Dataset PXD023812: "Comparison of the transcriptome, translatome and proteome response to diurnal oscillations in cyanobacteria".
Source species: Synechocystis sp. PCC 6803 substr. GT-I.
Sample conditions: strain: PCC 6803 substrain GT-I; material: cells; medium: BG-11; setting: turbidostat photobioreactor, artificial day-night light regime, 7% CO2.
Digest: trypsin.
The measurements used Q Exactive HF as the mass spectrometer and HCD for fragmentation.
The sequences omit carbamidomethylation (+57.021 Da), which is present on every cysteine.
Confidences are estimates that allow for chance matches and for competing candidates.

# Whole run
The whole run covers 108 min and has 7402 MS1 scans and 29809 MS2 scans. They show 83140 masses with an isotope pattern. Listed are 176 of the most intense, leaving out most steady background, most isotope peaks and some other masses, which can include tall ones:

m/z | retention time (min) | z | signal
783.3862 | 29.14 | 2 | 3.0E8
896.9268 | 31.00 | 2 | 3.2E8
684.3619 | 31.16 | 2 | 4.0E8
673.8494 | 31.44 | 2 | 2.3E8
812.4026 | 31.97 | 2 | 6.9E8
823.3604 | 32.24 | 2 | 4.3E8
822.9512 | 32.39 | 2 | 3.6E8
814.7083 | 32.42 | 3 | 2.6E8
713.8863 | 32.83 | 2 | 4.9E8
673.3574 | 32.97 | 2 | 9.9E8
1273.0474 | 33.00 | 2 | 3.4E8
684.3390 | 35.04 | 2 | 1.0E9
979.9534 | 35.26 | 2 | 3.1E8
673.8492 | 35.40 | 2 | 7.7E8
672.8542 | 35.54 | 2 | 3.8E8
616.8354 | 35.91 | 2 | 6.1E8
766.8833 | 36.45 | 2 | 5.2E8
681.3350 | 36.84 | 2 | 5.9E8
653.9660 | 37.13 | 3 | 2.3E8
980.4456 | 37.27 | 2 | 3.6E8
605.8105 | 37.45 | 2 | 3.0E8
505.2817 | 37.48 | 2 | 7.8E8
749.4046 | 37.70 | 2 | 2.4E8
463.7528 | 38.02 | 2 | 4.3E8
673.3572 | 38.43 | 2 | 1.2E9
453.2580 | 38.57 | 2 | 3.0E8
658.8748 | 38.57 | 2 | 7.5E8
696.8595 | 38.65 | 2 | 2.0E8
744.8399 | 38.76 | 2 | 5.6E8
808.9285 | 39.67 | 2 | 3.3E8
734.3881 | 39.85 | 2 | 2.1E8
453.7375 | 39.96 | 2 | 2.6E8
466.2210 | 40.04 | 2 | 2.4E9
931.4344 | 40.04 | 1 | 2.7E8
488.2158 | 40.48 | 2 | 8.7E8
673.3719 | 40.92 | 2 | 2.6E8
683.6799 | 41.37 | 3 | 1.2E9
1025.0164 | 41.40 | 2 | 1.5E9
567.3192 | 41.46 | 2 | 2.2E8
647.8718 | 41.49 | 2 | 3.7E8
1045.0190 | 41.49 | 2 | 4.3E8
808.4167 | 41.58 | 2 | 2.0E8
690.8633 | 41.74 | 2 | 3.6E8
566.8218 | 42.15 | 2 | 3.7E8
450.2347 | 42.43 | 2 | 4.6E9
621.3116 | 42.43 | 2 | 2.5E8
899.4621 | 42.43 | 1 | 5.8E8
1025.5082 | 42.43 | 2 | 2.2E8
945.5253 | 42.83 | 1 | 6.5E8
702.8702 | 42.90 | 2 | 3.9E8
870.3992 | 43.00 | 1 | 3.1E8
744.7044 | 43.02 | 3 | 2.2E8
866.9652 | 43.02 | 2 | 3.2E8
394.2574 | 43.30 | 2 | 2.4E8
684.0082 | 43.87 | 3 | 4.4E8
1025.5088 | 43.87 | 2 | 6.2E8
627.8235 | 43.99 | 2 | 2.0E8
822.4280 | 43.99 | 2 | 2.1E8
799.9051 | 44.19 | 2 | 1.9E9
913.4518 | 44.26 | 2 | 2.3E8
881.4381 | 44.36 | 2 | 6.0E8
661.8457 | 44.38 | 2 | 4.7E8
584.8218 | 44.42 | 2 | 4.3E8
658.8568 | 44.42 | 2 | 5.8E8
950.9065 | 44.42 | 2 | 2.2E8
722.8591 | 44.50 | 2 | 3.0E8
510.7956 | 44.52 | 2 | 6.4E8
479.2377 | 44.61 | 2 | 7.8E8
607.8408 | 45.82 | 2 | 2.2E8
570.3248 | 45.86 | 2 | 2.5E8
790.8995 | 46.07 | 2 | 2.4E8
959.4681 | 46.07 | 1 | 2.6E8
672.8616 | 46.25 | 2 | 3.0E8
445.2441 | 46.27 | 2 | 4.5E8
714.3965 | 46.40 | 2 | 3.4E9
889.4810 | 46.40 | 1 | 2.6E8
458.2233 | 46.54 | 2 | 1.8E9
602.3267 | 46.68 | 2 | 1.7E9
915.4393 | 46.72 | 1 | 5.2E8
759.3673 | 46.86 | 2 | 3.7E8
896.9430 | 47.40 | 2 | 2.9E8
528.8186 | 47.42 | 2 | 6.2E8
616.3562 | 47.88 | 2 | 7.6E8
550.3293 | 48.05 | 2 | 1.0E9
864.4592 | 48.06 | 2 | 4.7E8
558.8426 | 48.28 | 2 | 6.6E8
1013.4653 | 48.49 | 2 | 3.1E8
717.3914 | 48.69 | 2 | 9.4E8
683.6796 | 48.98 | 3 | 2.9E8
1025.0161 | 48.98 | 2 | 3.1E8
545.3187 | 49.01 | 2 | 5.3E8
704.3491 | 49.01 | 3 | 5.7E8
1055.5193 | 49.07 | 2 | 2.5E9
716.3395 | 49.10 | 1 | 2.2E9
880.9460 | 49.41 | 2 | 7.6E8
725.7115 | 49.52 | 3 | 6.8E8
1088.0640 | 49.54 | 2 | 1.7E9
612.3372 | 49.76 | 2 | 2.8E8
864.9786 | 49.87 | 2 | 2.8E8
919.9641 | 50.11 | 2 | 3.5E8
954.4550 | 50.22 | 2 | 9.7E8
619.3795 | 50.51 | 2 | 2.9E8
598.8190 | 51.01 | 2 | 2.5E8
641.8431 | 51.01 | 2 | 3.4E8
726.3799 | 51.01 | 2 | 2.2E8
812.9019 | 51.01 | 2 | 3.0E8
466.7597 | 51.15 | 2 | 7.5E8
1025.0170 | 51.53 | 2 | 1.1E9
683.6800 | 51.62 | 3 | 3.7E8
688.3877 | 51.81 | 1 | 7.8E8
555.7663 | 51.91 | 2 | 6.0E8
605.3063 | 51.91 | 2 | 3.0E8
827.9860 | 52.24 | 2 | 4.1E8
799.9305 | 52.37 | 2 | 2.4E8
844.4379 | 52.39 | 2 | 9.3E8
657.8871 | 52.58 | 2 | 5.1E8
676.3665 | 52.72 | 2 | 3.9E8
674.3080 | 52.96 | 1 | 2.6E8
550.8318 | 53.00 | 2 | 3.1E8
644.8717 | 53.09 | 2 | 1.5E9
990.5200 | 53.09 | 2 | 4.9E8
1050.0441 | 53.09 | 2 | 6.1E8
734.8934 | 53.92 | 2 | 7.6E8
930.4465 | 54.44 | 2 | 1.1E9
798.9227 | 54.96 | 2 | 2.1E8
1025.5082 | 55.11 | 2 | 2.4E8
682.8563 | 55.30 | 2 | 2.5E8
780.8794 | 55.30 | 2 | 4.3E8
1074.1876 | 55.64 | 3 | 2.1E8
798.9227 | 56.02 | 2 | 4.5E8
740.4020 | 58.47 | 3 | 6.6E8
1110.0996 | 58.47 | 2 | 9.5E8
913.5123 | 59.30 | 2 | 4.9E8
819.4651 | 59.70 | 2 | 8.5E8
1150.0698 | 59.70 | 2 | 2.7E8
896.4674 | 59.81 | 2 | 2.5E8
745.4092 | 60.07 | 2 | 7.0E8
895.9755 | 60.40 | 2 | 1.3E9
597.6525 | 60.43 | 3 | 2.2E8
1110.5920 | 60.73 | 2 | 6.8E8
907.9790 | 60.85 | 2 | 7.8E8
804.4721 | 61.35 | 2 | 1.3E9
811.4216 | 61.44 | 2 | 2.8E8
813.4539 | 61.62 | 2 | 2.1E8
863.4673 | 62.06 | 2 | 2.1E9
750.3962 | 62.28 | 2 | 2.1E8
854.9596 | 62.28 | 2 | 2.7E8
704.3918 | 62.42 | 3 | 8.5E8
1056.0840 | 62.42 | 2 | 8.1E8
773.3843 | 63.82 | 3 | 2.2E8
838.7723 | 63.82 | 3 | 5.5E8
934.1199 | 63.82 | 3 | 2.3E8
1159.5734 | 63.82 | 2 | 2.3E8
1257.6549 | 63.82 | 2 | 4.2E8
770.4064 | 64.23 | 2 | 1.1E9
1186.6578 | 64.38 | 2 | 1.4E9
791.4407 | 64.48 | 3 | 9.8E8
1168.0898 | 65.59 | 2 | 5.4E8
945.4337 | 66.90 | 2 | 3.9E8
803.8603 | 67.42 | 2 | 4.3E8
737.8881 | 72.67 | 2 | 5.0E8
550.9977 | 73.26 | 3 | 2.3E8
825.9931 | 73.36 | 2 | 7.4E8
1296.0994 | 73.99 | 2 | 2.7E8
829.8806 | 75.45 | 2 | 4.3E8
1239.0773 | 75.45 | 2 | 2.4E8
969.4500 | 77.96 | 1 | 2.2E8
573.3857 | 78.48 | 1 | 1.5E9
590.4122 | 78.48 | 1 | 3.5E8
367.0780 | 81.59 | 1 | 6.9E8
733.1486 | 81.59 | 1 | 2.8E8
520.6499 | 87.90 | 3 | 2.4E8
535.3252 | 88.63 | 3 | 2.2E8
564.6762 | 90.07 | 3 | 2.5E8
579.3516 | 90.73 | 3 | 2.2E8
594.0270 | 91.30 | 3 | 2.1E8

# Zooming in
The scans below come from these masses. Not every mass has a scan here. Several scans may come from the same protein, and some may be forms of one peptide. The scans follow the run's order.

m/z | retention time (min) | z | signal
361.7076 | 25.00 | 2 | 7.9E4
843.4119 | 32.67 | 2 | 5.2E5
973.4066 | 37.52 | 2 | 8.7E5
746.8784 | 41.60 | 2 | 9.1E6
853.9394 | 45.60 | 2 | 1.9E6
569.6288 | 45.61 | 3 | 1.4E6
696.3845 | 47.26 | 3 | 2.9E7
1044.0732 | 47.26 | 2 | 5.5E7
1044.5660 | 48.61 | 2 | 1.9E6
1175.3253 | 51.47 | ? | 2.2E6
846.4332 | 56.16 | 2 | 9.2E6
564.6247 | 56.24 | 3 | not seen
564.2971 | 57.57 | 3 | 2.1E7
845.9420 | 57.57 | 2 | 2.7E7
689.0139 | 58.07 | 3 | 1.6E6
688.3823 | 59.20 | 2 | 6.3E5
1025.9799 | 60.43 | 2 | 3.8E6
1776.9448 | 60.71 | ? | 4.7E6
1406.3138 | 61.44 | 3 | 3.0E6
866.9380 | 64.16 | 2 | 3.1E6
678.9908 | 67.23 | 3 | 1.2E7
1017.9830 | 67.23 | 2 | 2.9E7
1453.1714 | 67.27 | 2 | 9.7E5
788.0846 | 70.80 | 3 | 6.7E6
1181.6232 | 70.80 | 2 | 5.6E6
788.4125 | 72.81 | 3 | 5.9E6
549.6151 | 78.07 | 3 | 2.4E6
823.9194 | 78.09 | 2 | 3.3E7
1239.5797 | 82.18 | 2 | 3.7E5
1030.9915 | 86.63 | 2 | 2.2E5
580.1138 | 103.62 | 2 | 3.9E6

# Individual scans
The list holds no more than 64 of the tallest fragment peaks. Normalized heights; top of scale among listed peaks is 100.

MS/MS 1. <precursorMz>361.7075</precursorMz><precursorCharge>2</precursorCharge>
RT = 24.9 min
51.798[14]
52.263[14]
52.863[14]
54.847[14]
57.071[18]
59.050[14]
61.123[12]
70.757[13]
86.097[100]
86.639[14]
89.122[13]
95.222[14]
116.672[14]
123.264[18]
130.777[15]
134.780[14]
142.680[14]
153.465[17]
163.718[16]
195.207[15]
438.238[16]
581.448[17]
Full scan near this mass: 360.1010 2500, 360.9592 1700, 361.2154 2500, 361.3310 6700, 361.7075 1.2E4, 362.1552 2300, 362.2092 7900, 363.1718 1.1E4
Peptide call: no confident match

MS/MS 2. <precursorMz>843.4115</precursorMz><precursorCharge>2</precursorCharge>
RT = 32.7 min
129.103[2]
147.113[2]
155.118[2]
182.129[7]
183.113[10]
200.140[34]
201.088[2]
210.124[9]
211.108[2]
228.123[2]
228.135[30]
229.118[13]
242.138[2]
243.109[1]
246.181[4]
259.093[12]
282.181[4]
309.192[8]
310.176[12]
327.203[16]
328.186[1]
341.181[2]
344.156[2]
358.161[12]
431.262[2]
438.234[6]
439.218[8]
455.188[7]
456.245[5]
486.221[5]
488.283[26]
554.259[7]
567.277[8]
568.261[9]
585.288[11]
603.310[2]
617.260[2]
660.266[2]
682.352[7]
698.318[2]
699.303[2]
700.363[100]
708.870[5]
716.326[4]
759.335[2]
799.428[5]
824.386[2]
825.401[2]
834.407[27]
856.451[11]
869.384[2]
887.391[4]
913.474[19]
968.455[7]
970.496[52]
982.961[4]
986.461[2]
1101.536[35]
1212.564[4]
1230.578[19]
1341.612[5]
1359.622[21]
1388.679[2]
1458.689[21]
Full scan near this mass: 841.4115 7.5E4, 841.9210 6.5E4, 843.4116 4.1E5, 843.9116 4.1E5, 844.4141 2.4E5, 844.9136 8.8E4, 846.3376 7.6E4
Peptide call: QVVEEMGGGVPN(deam)GGQVK [0.99]
Explained peaks:
129.103  y1-H2O
147.113  y1
200.140  a2
210.124  b2-H2O
211.108  b2-NH3
228.135  b2
229.118  internal VE
243.109  internal GGQ
246.181  y2
259.093  internal EE
309.192  b3-H2O
310.176  b3-NH3
327.203  b3
328.186  internal VVE
358.161  internal VEE
431.262  y4
438.234  b4-H2O
439.218  b4-NH3
455.188  internal PN(deam)GGQ
456.245  b4
488.283  y5
554.259  internal PN(deam)GGQV
567.277  b5-H2O
568.261  b5-NH3
585.288  b5
603.310  y6
698.318  b6-H2O
699.303  b6-NH3
700.363  y7
716.326  b6
799.428  y8
834.407  precursor-H2O++
856.451  y9
869.384  b9-H2O
887.391  b9
913.474  y10
968.455  b10-H2O
970.496  y11
986.461  b10
1101.536  y12
1212.564  y13-H2O
1230.578  y13
1341.612  y14-H2O
1359.622  y14
1458.689  y15

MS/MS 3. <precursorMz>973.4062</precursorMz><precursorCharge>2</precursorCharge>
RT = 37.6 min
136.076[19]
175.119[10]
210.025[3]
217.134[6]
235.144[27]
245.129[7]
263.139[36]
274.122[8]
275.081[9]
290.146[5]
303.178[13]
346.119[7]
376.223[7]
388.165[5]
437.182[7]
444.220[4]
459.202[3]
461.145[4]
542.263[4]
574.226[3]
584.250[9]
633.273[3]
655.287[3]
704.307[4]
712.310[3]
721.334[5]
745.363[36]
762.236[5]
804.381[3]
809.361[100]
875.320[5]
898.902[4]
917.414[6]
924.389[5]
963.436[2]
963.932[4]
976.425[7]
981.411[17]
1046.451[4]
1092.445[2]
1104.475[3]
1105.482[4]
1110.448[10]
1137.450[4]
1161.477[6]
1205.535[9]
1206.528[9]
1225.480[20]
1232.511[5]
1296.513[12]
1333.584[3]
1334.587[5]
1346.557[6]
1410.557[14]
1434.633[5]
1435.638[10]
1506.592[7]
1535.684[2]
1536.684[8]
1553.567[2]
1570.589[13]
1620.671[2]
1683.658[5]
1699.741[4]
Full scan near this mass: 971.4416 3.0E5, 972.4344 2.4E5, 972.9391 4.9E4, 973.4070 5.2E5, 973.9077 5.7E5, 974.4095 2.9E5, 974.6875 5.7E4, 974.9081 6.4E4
Peptide call: YVICNADEGDPGAFM(ox)DR [0.99]
Explained peaks:
136.076  imm Y
175.119  y1
235.144  a2
245.129  b2-H2O
263.139  b2
274.122  internal IC
275.081  internal CN
290.146  y2
346.119  internal CNA
376.223  b3
388.165  internal ICN
437.182  y3
459.202  internal ICNA
461.145  internal CNAD
584.250  y4
633.273  b5-NH3
655.287  y5
704.307  b6-NH3
712.310  y6
721.334  b6
745.363  y7-CH4SO
809.361  y7
917.414  y9-CH4SO
924.389  y8
981.411  y9
1046.451  y10-CH4SO
1092.445  y10-H2O
1110.448  y10
1137.450  b10
1161.477  y11-CH4SO
1225.480  y11
1232.511  y12-CH4SO
1296.513  y12
1346.557  y13-CH4SO
1410.557  y13
1506.592  y14-CH4SO
1553.567  y14-NH3
1570.589  y14

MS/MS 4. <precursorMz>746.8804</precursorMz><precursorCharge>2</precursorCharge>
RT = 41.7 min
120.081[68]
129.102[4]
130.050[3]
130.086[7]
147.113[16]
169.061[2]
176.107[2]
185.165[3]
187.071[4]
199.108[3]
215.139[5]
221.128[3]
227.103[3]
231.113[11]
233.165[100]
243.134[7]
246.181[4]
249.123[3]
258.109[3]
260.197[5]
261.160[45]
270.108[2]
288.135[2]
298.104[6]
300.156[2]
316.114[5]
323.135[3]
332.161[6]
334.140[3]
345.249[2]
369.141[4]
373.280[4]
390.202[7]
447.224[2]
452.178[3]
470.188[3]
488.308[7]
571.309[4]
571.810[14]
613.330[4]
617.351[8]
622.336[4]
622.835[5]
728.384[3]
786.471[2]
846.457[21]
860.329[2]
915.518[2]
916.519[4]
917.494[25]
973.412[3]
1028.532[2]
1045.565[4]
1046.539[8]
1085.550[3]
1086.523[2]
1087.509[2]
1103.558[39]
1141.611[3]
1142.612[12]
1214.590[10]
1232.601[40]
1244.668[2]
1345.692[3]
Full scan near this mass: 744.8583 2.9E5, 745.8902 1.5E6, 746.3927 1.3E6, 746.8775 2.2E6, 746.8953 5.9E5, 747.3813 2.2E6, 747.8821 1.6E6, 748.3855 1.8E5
Peptide call: FLEGEATQEDLIK [0.99]
Explained peaks:
120.081  imm F
129.102  y1-H2O
130.086  y1-NH3
147.113  y1
169.061  internal EG-H2O
187.071  internal EG
215.139  internal LE-CO
233.165  a2
243.134  internal LE
258.109  internal QE
260.197  y2
261.160  b2
298.104  internal EGE-H2O
300.156  internal LEG
316.114  internal EGE
373.280  y3
390.202  b3
447.224  b4
488.308  y4
617.351  y5
728.384  y6-NH3
846.457  y7
917.494  y8
1028.532  y9-H2O
1046.539  y9
1085.550  y10-H2O
1086.523  y10-NH3
1103.558  y10
1214.590  y11-H2O
1232.601  y11
1345.692  y12
Likely also present: FTTPEEAEQIVVK/2 at m/z 745.89, with y2 246.181, b2 249.123, y3 345.249, y7 786.471, y8 915.518, y10 1141.611

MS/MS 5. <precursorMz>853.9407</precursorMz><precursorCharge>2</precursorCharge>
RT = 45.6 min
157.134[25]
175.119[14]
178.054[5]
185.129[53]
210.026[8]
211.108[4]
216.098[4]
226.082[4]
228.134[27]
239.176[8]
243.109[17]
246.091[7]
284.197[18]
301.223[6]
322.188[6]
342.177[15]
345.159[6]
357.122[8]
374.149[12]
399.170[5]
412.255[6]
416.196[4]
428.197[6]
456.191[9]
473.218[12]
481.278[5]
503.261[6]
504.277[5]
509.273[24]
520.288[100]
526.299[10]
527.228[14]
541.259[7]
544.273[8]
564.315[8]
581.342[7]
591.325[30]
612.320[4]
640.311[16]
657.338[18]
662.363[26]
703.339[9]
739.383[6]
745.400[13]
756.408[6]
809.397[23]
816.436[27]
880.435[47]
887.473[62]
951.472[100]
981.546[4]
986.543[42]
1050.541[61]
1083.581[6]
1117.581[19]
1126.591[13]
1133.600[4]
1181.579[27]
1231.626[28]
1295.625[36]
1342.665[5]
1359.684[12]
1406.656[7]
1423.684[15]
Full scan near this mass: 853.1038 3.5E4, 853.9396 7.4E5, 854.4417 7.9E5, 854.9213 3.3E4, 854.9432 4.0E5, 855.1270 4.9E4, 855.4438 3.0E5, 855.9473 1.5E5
Peptide call: ALVQNMVAAM(ox)AAPTFR [0.99]
Explained peaks:
157.134  a2
175.119  y1
185.129  b2
228.134  internal VQ
243.109  internal QN
246.091  internal NM
284.197  b3
322.188  y2
342.177  internal VQN
345.159  internal NMV
374.149  internal QNM
412.255  b4
416.196  internal NMVA
473.218  internal VQNM
503.261  y4-NH3
509.273  b5-NH3
520.288  y4
526.299  b5
591.325  y5
640.311  b6-NH3
657.338  b6
662.363  y6
703.339  y13-H2O++
739.383  b7-NH3
745.400  y7-CH4SO
756.408  b7
809.397  y7
816.436  y8-CH4SO
880.435  y8
887.473  y9-CH4SO
951.472  y9
986.543  y10-CH4SO
1050.541  y10
1117.581  y11-CH4SO
1181.579  y11
1231.626  y12-CH4SO
1295.625  y12
1359.684  y13-CH4SO
1406.656  y13-NH3
1423.684  y13

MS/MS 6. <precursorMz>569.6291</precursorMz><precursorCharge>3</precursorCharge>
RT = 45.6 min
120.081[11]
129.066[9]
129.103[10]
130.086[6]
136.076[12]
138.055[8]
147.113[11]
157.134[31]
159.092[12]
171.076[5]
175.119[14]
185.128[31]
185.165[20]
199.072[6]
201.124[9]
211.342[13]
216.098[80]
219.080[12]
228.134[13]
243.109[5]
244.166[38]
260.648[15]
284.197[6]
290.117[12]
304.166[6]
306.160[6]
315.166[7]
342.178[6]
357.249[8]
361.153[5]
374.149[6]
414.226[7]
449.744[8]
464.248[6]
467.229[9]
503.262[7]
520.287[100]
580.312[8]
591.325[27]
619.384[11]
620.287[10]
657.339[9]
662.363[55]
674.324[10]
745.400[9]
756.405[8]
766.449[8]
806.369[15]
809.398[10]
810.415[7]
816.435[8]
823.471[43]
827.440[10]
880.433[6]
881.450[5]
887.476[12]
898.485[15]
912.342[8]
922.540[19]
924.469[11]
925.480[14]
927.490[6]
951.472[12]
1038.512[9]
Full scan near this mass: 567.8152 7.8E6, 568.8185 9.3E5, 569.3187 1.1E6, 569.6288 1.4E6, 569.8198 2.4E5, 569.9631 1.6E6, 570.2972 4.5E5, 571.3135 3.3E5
Same neutral mass as scan 5, in a different charge state and at about the same time. Shared peaks include that scan's b7, y1, y4, y5, y6, y7, y8 and y9.
Peptide call: ALVQNMVAAM(ox)AAPTFR [0.99]
Explained peaks:
120.081  imm F
157.134  a2
175.119  y1
185.128  b2
219.080  internal AM(ox)
228.134  internal VQ
243.109  internal QN
260.648  y4++
284.197  b3
290.117  internal AAM(ox)
342.178  internal VQN
361.153  internal AAM(ox)A
374.149  internal QNM
503.262  y4-NH3
520.287  y4
591.325  y5
657.339  b6
662.363  y6
745.400  y7-CH4SO
756.405  b7
809.398  y7
810.415  b8-NH3
816.435  y8-CH4SO
827.440  b8
880.433  y8
881.450  b9-NH3
887.476  y9-CH4SO
898.485  b9
951.472  y9

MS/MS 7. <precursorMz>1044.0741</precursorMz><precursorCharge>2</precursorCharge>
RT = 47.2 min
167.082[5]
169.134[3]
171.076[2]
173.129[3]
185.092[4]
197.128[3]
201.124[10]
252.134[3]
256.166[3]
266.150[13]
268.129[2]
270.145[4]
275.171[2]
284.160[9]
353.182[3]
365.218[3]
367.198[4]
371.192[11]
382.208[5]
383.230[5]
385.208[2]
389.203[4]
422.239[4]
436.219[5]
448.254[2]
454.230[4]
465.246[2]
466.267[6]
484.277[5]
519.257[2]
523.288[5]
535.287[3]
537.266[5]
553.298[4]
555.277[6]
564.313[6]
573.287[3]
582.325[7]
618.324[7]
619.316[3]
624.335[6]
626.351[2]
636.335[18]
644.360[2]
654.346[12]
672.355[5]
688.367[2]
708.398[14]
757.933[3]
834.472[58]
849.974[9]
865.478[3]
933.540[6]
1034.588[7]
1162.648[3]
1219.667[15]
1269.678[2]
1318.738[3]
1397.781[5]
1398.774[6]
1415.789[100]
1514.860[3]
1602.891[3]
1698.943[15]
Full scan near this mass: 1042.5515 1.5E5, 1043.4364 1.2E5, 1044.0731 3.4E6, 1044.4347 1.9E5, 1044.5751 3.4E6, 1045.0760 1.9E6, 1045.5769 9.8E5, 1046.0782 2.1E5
Peptide call: VTSTPSVPVGQTVPLTTFQK [0.99]
Explained peaks:
167.082  internal PS-H2O
169.134  internal VP-CO
173.129  a2
185.092  internal PS
197.128  internal VP
201.124  b2
266.150  internal PSV-H2O
270.145  b3-H2O
275.171  y2
284.160  internal PSV
371.192  b4-H2O
382.208  internal PVGQ
383.230  internal SVPV
385.208  internal TPSV
389.203  b4
422.239  y3
523.288  y4
555.277  b6-H2O
573.287  b6
582.325  internal PVGQTV
624.335  y5
644.360  a7
654.346  b7-H2O
672.355  b7
688.367  internal PLTTFQ
708.398  y13++
757.933  y14++
834.472  y7
849.974  y16++
933.540  y8
1034.588  y9
1162.648  y10
1219.667  y11
1318.738  y12
1397.781  y13-H2O
1398.774  y13-NH3
1415.789  y13
1514.860  y14
1698.943  y16

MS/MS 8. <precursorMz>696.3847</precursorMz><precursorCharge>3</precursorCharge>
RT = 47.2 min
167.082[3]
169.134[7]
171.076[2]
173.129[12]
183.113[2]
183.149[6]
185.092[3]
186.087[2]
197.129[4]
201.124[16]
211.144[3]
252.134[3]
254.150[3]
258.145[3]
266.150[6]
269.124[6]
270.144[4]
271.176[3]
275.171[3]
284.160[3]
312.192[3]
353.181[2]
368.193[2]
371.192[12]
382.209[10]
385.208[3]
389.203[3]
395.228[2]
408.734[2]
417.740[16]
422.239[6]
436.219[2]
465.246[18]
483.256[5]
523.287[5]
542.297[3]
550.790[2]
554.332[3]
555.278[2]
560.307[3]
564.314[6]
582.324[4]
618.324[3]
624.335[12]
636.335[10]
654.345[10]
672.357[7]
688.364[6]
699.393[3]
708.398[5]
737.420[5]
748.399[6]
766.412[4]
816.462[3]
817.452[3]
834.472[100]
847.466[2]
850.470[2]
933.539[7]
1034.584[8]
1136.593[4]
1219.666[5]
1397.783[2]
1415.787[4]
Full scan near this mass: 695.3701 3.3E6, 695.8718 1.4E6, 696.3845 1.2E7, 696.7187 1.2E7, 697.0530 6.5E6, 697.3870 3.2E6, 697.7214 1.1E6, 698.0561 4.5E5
Same neutral mass as scan 7, at another charge and at about the same time. Shared peaks include scan 7's y4, y5, y7, y8, y9, y11, y13 and y13++.
Peptide call: VTSTPSVPVGQTVPLTTFQK [0.99]
Explained peaks:
167.082  internal PS-H2O
169.134  internal VP-CO
173.129  a2
183.113  b2-H2O
183.149  internal PL-CO
185.092  internal PS
186.087  internal GQ
197.129  internal VP
201.124  b2
211.144  internal PL
254.150  internal PVG
258.145  y2-NH3
266.150  internal PSV-H2O
270.144  b3-H2O
275.171  y2
284.160  internal PSV
312.192  internal PLT
371.192  b4-H2O
382.209  internal PVGQ
385.208  internal TPSV
389.203  b4
408.734  y7-H2O++
417.740  y7++
422.239  y3
483.256  internal PVGQT
523.287  y4
555.278  b6-H2O
560.307  internal PLTTF
582.324  internal PVGQTV
624.335  y5
654.345  b7-H2O
672.357  b7
688.364  internal PLTTFQ
699.393  y13-H2O++
708.398  y13++
737.420  y6
816.462  y7-H2O
817.452  y7-NH3
834.472  y7
850.470  b9-H2O
933.539  y8
1034.584  y9
1136.593  b12-H2O
1219.666  y11
1397.783  y13-H2O
1415.787  y13

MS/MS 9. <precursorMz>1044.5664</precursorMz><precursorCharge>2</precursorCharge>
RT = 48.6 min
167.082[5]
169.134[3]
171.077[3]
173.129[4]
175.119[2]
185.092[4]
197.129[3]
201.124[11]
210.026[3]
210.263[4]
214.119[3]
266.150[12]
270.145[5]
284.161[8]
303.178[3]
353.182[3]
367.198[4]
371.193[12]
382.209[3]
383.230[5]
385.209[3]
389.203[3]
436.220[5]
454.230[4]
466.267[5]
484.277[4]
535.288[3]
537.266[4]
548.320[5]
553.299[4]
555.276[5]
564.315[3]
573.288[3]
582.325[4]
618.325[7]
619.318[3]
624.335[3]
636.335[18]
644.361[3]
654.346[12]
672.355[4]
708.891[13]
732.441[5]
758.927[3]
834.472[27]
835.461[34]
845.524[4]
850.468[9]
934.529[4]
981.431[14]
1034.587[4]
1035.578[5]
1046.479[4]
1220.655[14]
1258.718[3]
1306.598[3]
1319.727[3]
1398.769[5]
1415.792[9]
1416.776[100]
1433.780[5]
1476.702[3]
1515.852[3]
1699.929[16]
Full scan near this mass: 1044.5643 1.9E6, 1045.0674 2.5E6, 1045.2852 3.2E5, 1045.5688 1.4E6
Peptide call: VTSTPSVPVGQ(deam)TVPLTTFQK [0.35]; else VTSTPSVPVGQTVPLTTFQ(deam)K [0.25]
The fragments leave the site open.
Explained peaks under the best match:
167.082  internal PS-H2O
169.134  internal VP-CO
173.129  a2
185.092  internal PS
197.129  internal VP
201.124  b2
266.150  internal PSV-H2O
270.145  b3-H2O
284.161  internal PSV
371.193  b4-H2O
383.230  internal SVPV
385.209  internal TPSV
389.203  b4
555.276  b6-H2O
573.288  b6
582.325  y10++
624.335  y5
644.361  a7
654.346  b7-H2O
672.355  b7
708.891  y13++
834.472  y7
850.468  y16++
1034.587  y9
1220.655  y11
1319.727  y12
1398.769  y13-H2O
1416.776  y13
1515.852  y14
1699.929  y16

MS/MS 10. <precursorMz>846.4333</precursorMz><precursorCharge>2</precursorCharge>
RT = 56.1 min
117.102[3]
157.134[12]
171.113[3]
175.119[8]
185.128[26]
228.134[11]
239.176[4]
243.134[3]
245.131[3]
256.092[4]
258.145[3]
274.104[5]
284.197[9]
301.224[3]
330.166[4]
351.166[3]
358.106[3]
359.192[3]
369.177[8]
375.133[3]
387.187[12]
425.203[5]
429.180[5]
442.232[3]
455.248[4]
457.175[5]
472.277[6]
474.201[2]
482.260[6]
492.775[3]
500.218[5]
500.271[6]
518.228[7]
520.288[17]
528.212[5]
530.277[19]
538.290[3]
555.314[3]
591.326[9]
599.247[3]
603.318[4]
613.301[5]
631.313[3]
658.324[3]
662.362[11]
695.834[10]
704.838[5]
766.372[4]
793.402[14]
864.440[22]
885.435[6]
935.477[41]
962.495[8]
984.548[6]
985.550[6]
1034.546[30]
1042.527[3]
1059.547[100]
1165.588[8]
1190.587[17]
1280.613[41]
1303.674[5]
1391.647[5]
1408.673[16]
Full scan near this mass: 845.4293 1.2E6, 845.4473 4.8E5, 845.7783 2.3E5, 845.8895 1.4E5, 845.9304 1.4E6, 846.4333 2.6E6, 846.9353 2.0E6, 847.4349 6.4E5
Relative to scan 6, the neutral mass is about 15.01 Da lighter. Recurring here: scan 6's b2, b3, y1, y4, y5 and y6.
Peptide call: ALVQN(deam)MVAAMAAPTFR [0.99]
Explained peaks:
157.134  a2
171.113  internal VA
175.119  y1
185.128  b2
228.134  internal VQ
284.197  b3
375.133  internal QN(deam)M
474.201  internal VQN(deam)M
520.288  y4
591.326  y5
658.324  b6
662.362  y6
695.834  y13-H2O++
704.838  y13++
793.402  y7
864.440  y8
935.477  y9
1034.546  y10
1165.588  y11
1280.613  y12
1391.647  y13-NH3
1408.673  y13

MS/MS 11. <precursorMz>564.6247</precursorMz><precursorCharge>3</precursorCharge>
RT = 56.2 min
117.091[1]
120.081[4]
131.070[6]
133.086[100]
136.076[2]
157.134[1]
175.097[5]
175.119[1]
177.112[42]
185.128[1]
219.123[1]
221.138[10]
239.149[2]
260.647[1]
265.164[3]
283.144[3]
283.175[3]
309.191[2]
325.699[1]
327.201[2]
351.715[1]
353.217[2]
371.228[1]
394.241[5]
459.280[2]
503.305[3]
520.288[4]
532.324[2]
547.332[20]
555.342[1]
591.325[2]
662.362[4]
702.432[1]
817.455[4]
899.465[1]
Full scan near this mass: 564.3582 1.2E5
The same neutral mass as scan 10, at another charge and at about the same time. The peaks in common include that scan's b2, y1, y4, y5 and y6.
Peptide call: ALVQN(deam)MVAAMAAPTFR [0.80]; else ALVQ(deam)NMVAAMAAPTFR [0.10]
The fragments leave the site open.
Explained peaks under the best match:
120.081  imm F
157.134  a2
175.119  y1
185.128  b2
260.647  y4++
394.241  b4-H2O
520.288  y4
591.325  y5
662.362  y6
899.465  b9

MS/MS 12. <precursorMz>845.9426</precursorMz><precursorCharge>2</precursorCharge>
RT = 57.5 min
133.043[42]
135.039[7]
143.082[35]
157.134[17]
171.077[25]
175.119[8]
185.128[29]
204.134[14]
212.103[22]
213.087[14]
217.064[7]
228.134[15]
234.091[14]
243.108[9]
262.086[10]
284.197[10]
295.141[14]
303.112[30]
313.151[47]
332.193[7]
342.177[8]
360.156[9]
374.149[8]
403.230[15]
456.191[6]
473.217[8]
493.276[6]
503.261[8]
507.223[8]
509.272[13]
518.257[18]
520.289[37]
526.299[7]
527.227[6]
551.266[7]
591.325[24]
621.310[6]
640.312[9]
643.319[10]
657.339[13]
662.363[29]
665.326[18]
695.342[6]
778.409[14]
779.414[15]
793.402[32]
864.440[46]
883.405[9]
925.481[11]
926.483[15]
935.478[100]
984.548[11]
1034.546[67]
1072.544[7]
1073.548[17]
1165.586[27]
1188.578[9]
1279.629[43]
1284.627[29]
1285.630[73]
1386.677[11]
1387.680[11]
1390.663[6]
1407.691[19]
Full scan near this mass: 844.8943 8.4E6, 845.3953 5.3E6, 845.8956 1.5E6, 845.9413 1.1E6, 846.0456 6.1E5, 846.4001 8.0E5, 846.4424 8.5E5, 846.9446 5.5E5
Relative to scan 10, this peptide measures about 0.98 Da lighter. Shared peaks include scan 10's y4, y5, y6, y7, y8, y9, y10 and y11. Shifted by that mass: scan 10's b6 to 657.339, y12 to 1279.629, y13 to 1407.691.
Peptide call: ALVQNMVAAMAAPTFR [0.99]
Explained peaks:
157.134  a2
175.119  y1
185.128  b2
228.134  internal VQ
243.108  internal QN
284.197  b3
342.177  internal VQN
374.149  internal QNM
473.217  internal VQNM
503.261  y4-NH3
509.272  b5-NH3
520.289  y4
526.299  b5
591.325  y5
640.312  y12++
657.339  b6
662.363  y6
695.342  y13-H2O++
793.402  y7
864.440  y8
935.478  y9
1034.546  y10
1165.586  y11
1279.629  y12
1390.663  y13-NH3
1407.691  y13
Likely also present: AACTPDFFLFDAQGK/2 at m/z 844.39, with b2 143.082, y2 204.134, b3 303.112, y3 332.193, y4 403.230, y5 518.257, y6 665.326, y7 778.409, y8 925.481, y9 1072.544, y11 1284.627

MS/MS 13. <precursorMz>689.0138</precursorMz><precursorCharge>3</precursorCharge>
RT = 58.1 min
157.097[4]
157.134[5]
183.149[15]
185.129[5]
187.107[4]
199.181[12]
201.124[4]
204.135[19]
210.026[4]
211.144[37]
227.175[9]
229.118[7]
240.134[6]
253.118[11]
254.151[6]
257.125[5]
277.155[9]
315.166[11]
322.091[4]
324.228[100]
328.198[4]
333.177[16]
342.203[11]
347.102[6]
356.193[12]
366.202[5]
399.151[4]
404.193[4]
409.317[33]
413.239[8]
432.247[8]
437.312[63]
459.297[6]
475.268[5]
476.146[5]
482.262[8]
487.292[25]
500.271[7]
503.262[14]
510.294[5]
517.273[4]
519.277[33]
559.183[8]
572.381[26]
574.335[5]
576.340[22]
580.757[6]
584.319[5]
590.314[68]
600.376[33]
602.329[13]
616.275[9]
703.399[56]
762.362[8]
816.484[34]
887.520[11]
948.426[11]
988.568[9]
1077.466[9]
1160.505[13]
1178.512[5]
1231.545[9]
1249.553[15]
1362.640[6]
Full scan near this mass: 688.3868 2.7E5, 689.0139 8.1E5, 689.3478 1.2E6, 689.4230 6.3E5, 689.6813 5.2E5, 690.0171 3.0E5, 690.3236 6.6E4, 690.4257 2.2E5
Peptide call: VGAGAFVCGEETALIASVEGK [0.99]
Explained peaks:
157.097  b2
157.134  internal AL-CO
185.129  internal AL
187.107  y2-NH3
199.181  internal LI-CO
201.124  internal VE-CO
204.135  y2
227.175  internal LI
229.118  internal VE
257.125  internal GAGA
315.166  y3-H2O
328.198  a5
333.177  y3
347.102  internal CGE
356.193  b5
432.247  y4
475.268  a6
476.146  internal CGEE
503.262  b6
519.277  y5
574.335  a7
584.319  b7-H2O
590.314  y6
602.329  b7
703.399  y7
762.362  b8
816.484  y8
887.520  y9
948.426  b10
988.568  y10
1077.466  b11
1160.505  b12-H2O
1178.512  b12
1231.545  b13-H2O
1249.553  b13
1362.640  b14

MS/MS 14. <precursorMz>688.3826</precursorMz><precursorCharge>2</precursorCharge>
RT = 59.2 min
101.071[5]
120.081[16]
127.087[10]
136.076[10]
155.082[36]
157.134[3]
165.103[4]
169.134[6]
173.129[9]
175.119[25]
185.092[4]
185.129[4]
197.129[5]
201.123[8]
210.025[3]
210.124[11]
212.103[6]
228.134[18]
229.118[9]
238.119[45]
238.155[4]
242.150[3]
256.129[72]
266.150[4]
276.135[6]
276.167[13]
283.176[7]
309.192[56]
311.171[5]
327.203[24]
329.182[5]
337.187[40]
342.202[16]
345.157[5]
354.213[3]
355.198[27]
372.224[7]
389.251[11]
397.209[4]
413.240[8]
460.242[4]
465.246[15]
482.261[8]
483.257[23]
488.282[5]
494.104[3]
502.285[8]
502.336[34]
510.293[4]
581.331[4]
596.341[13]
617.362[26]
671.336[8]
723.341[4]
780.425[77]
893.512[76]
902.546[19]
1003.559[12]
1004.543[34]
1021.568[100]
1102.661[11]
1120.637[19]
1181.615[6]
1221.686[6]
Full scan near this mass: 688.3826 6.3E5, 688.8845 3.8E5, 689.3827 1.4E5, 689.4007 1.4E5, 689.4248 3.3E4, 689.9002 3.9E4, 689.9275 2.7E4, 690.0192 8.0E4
Peptide call: (+26)-AGTVQLYDLLTR [0.85]
Explained peaks:
101.071  imm Q
127.087  a2
136.076  imm Y
155.082  b2
173.129  internal TV-CO
175.119  y1
201.123  internal TV
228.134  a3
229.118  internal DL
238.119  b3-H2O
242.150  internal QL
256.129  b3
276.167  y2
311.171  internal TVQ-H2O
327.203  a4
329.182  internal TVQ
337.187  b4-H2O
342.202  internal DLL
355.198  b4
372.224  y3-NH3
389.251  y3
465.246  b5-H2O
483.257  b5
502.285  y8-H2O++
502.336  y4
596.341  b6
617.362  y5
780.425  y6
893.512  y7
1003.559  y8-H2O
1004.543  y8-NH3
1021.568  y8
1120.637  y9
1221.686  y10

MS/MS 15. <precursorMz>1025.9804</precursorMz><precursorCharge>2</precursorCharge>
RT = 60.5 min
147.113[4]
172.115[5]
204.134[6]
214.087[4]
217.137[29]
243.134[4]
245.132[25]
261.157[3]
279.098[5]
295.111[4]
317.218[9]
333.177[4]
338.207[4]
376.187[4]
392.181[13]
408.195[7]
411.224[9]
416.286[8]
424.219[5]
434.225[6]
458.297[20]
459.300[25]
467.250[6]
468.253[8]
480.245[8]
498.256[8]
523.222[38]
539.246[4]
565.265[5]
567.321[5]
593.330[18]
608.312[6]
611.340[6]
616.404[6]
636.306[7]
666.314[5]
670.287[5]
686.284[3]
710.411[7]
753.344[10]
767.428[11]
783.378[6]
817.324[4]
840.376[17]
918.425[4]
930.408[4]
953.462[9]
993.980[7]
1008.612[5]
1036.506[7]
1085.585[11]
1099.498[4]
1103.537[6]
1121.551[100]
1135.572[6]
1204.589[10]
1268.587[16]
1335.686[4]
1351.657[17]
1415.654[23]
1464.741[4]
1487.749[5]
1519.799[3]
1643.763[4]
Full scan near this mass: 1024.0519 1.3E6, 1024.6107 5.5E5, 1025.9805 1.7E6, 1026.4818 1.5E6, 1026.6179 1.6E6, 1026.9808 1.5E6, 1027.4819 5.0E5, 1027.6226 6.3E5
Peptide call: MIYDIFM(ox)PALSSTMTEGK [0.99]
Explained peaks:
147.113  y1
204.134  y2
217.137  a2
245.132  b2
279.098  internal YD
295.111  internal FM(ox)
333.177  y3
376.187  internal DIF
392.181  internal IYD
408.195  b3
434.225  y4
523.222  b4
539.246  internal YDIF
565.265  y5
608.312  a5
636.306  b5
666.314  y6
753.344  y7
783.378  b6
840.376  y8
930.408  b7
953.462  y9
993.980  precursor-CH4SO++
1103.537  y11-H2O
1121.551  y11
1204.589  y12-CH4SO
1268.587  y12
1351.657  y13-CH4SO
1415.654  y13
1464.741  y14-CH4SO
1643.763  y15

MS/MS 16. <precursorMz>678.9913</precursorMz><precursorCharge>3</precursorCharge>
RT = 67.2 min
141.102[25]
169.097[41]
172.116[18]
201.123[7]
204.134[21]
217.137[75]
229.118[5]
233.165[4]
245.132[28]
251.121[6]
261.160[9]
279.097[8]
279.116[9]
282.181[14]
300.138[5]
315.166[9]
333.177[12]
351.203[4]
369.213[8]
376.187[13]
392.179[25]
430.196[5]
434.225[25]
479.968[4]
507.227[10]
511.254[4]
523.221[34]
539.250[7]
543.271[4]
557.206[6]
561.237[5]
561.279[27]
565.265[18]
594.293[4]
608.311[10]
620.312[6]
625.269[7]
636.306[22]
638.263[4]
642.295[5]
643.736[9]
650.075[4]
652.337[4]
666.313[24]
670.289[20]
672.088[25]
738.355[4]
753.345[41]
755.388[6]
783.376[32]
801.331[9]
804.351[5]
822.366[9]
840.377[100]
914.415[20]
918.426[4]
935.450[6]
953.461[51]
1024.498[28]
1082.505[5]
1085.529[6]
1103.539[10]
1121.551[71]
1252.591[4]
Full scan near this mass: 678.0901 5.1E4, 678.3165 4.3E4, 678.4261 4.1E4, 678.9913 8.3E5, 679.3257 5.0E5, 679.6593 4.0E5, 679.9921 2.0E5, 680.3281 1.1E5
Against scan 15, the neutral mass is about 15.99 Da lighter. The peaks in common include scan 15's y3, y4, y5, y6, y7, y8, y9 and y11. Moved by the same mass: that scan's b7 to 914.415, y12 to 1252.591.
Peptide call: MIYDIFMPALSSTMTEGK [0.99]
Explained peaks:
141.102  internal PA-CO
169.097  internal PA
201.123  internal LS
204.134  y2
217.137  a2
229.118  internal DI
233.165  internal IF-CO
245.132  b2
251.121  internal FM-CO
261.160  internal IF
279.097  internal YD
279.116  internal FM
282.181  internal PAL
300.138  internal MPA
315.166  y3-H2O
333.177  y3
369.213  internal PALS
376.187  internal DIF
392.179  internal IYD
434.225  y4
507.227  internal DIFM
523.221  b4
539.250  internal YDIF
561.279  y11++
565.265  y5
608.311  a5
636.306  b5
666.313  y6
753.345  y7
783.376  b6
822.366  y8-H2O
840.377  y8
914.415  b7
935.450  y9-H2O
953.461  y9
1024.498  y10
1082.505  b9
1103.539  y11-H2O
1121.551  y11
1252.591  y12

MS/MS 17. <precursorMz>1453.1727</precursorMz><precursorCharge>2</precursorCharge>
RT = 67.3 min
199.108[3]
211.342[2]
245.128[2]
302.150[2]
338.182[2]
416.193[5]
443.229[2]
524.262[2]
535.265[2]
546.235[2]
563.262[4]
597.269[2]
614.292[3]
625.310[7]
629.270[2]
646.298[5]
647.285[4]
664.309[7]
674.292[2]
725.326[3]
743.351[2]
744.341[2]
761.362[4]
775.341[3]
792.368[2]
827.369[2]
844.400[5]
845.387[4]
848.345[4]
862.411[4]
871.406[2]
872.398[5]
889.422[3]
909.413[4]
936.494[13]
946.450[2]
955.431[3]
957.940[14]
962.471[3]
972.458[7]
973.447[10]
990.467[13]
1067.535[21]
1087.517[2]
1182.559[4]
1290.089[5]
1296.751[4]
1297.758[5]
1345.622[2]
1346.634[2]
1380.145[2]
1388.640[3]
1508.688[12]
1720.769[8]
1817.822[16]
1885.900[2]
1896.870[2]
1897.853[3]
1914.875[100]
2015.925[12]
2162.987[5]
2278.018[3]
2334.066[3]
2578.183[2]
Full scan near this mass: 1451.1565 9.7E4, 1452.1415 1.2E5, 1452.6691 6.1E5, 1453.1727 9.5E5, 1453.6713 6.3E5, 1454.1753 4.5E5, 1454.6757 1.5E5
Peptide call: none found

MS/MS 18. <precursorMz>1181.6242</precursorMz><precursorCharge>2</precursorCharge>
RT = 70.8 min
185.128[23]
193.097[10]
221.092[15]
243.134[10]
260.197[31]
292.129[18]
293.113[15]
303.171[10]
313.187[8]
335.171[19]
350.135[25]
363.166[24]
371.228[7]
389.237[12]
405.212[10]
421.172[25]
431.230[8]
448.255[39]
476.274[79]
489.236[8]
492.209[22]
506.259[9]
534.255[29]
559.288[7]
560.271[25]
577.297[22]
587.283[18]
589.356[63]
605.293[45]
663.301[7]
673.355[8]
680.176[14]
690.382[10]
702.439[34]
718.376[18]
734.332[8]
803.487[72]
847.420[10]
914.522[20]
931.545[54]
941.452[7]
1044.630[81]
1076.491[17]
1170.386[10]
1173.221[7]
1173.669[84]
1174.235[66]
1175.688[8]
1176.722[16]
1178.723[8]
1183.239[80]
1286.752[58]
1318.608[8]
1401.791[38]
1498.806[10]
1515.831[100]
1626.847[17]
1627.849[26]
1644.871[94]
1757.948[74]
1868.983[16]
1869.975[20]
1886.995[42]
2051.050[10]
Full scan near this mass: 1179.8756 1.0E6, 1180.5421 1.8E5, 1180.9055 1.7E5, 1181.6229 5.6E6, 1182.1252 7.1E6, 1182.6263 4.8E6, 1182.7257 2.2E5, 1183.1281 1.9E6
Peptide call: LAAGYELENDLELQTLLSELK [0.99]
Explained peaks:
185.128  b2
193.097  internal GY-CO
221.092  internal GY
243.134  internal EL
260.197  y2
292.129  internal AGY
293.113  internal YE
313.187  b4
350.135  internal GYE
363.166  internal AAGY
371.228  y3-H2O
389.237  y3
421.172  internal AGYE
476.274  y4
577.297  a6
587.283  b6-H2O
589.356  y5
605.293  b6
690.382  a7
702.439  y6
718.376  b7
803.487  y7
847.420  b8
914.522  y8-NH3
931.545  y8
1044.630  y9
1076.491  b10
1173.669  y10
1286.752  y11
1318.608  b12
1401.791  y12
1498.806  y13-NH3
1515.831  y13
1626.847  y14-H2O
1627.849  y14-NH3
1644.871  y14
1757.948  y15

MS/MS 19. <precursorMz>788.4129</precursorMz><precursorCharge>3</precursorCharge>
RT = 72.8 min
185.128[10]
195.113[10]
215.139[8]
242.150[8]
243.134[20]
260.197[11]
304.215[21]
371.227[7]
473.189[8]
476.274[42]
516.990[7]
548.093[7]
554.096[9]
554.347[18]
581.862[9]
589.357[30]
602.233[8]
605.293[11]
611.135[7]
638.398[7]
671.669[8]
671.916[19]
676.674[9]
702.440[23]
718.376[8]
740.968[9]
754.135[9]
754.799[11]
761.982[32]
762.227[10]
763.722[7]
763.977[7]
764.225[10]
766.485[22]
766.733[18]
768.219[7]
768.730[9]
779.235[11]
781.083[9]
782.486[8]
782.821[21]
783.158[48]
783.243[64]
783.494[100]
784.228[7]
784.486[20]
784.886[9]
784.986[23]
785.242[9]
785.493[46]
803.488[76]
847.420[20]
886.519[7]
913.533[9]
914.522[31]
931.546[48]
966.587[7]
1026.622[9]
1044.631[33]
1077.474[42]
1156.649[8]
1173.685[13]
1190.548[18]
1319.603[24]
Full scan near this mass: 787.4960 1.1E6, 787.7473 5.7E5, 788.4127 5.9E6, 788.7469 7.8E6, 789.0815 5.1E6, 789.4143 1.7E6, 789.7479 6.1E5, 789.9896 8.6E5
Against scan 18, this peptide measures about 0.98 Da heavier. The peaks in common include that scan's b8, y2, y4, y5, y6, y7, y8 and y9. Moved by the same mass: scan 18's b10 to 1077.474, b12 to 1319.603.
Peptide call: LAAGYELEN(deam)DLELQTLLSELK [0.95]
Explained peaks:
185.128  b2
260.197  y2
371.227  y3-H2O
473.189  internal LEN(deam)D
476.274  y4
589.357  y5
605.293  b6
702.440  y6
718.376  b7
803.488  y7
847.420  b8
913.533  y8-H2O
914.522  y8-NH3
931.546  y8
1026.622  y9-H2O
1044.631  y9
1077.474  b10
1156.649  y10-NH3
1190.548  b11
1319.603  b12

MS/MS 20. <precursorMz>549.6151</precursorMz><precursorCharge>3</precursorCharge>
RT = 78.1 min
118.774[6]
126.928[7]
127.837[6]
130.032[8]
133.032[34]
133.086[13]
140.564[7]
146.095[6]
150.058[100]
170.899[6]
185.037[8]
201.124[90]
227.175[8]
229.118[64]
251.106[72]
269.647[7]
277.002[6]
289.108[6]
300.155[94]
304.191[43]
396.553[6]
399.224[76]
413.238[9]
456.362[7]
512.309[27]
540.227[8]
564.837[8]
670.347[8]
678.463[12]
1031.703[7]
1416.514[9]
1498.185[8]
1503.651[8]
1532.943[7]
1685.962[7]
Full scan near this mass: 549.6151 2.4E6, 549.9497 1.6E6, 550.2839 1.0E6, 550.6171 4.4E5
Peptide call: DLAVIIEENAQSLTM [0.90]
Explained peaks:
150.058  y1
201.124  a2
227.175  internal II
229.118  b2
251.106  y2
300.155  b3
399.224  b4
512.309  b5

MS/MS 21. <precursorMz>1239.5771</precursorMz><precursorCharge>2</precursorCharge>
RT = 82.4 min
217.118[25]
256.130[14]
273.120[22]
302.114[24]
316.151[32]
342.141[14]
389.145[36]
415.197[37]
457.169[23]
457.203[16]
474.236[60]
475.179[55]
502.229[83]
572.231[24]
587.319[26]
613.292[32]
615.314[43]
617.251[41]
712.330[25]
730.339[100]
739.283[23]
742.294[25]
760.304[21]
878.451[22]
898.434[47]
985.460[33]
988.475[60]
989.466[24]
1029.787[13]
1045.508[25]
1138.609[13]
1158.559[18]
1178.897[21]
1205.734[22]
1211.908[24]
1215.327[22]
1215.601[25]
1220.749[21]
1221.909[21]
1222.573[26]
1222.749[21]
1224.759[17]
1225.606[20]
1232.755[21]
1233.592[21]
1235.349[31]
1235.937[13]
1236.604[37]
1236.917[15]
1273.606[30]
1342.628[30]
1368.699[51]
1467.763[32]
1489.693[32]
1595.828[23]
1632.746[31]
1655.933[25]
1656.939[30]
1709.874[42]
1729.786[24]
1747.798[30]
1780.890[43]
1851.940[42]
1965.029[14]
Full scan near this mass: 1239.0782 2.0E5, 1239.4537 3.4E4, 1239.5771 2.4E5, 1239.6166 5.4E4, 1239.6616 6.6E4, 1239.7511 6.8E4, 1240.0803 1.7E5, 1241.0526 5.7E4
Peptide call: no peptide assigned

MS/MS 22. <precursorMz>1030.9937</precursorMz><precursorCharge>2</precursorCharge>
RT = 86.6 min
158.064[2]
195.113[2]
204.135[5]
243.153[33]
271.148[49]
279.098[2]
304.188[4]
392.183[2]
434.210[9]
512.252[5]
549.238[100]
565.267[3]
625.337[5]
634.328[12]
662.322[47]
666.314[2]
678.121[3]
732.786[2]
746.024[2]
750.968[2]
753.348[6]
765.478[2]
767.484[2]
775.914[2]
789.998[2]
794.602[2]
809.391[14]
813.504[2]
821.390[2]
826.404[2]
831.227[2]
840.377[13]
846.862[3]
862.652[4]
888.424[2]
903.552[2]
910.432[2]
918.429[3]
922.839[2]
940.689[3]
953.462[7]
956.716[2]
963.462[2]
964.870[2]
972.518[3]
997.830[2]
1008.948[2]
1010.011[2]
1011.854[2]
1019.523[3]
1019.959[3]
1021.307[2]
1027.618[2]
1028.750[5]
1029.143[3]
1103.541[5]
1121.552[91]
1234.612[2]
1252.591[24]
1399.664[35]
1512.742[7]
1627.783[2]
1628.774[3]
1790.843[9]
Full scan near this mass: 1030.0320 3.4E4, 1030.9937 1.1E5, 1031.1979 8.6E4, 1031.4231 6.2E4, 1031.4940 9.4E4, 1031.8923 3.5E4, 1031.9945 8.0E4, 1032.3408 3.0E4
Against scan 16, the neutral mass is about 26.02 Da heavier. Recurring here: that scan's y2, y5, y6, y7, y8, y9, y11 and y12. Shifted by that mass: that scan's b2 to 271.148, b4 to 549.238, b5 to 662.322, b6 to 809.391.
Peptide call: (+26)-MIYDIFMPALSSTMTEGK [0.90]
Explained peaks:
158.064  b1
204.135  y2
243.153  a2
271.148  b2
279.098  internal YD
392.183  internal IYD
434.210  b3
549.238  b4
565.267  y5
634.328  a5
662.322  b5
666.314  y6
753.348  y7
809.391  b6
840.377  y8
953.462  y9
1103.541  y11-H2O
1121.552  y11
1252.591  y12
1399.664  y13
1512.742  y14
1790.843  y16

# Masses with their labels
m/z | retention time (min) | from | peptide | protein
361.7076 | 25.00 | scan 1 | unknown | -
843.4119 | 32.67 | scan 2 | QVVEEMGGGVPN(deam)GGQVK | hoxF
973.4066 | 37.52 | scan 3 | YVICNADEGDPGAFM(ox)DR | hoxF
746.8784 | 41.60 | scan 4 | FLEGEATQEDLIK | hoxF
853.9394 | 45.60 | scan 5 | ALVQNMVAAM(ox)AAPTFR | odhB
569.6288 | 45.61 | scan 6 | ALVQNMVAAM(ox)AAPTFR | odhB
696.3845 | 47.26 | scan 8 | VTSTPSVPVGQTVPLTTFQK | odhB
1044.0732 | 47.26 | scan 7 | VTSTPSVPVGQTVPLTTFQK | odhB
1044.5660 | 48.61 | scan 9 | VTSTPSVPVGQ(deam)TVPLTTFQK (only a guess) | odhB, if the peptide is right
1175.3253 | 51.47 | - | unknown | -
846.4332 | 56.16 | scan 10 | ALVQN(deam)MVAAMAAPTFR | odhB
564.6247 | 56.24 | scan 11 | ALVQN(deam)MVAAMAAPTFR (site uncertain) | odhB
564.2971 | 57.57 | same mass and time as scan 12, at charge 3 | ALVQNMVAAMAAPTFR | odhB
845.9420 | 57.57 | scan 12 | ALVQNMVAAMAAPTFR | odhB
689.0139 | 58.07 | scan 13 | VGAGAFVCGEETALIASVEGK | hoxF
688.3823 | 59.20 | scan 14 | (+26)-AGTVQLYDLLTR | hoxF
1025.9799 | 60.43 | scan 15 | MIYDIFM(ox)PALSSTMTEGK | odhB
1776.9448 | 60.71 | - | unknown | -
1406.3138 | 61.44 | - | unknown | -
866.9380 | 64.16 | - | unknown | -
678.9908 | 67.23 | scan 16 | MIYDIFMPALSSTMTEGK | odhB
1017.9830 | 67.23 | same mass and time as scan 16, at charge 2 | MIYDIFMPALSSTMTEGK | odhB
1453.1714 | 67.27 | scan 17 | unknown | -
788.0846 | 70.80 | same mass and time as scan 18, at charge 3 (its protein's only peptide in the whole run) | LAAGYELENDLELQTLLSELK | Slr0680 protein (P72944) (rests on one peptide)
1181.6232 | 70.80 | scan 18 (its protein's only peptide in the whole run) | LAAGYELENDLELQTLLSELK | Slr0680 protein (P72944) (rests on one peptide)
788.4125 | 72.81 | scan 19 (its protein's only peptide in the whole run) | LAAGYELEN(deam)DLELQTLLSELK | Slr0680 protein (P72944) (rests on one peptide)
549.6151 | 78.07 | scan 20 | DLAVIIEENAQSLTM | odhB
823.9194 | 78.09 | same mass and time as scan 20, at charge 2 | DLAVIIEENAQSLTM | odhB
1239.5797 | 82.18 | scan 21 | unknown | -
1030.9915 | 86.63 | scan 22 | (+26)-MIYDIFMPALSSTMTEGK | odhB
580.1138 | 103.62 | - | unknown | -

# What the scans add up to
- Scans 2, 3, 4, 13 and 14: 5 peptides of Hydrogenase subunit (hoxF, P74024). These scans cover residues 195-211, 282-302, 381-397 and 468-492 of its 533 residues.
- Scans 5, 6, 7, 8, 10, 11, 12, 15, 16, 20 and 22: 4 peptides of Dihydrolipoamide acetyltransferase component of pyruvate dehydrogenase complex (odhB, P74510). These scans cover residues 1-18, 202-237 and 419-433 of its 433 residues. Scan 9 may belong here too.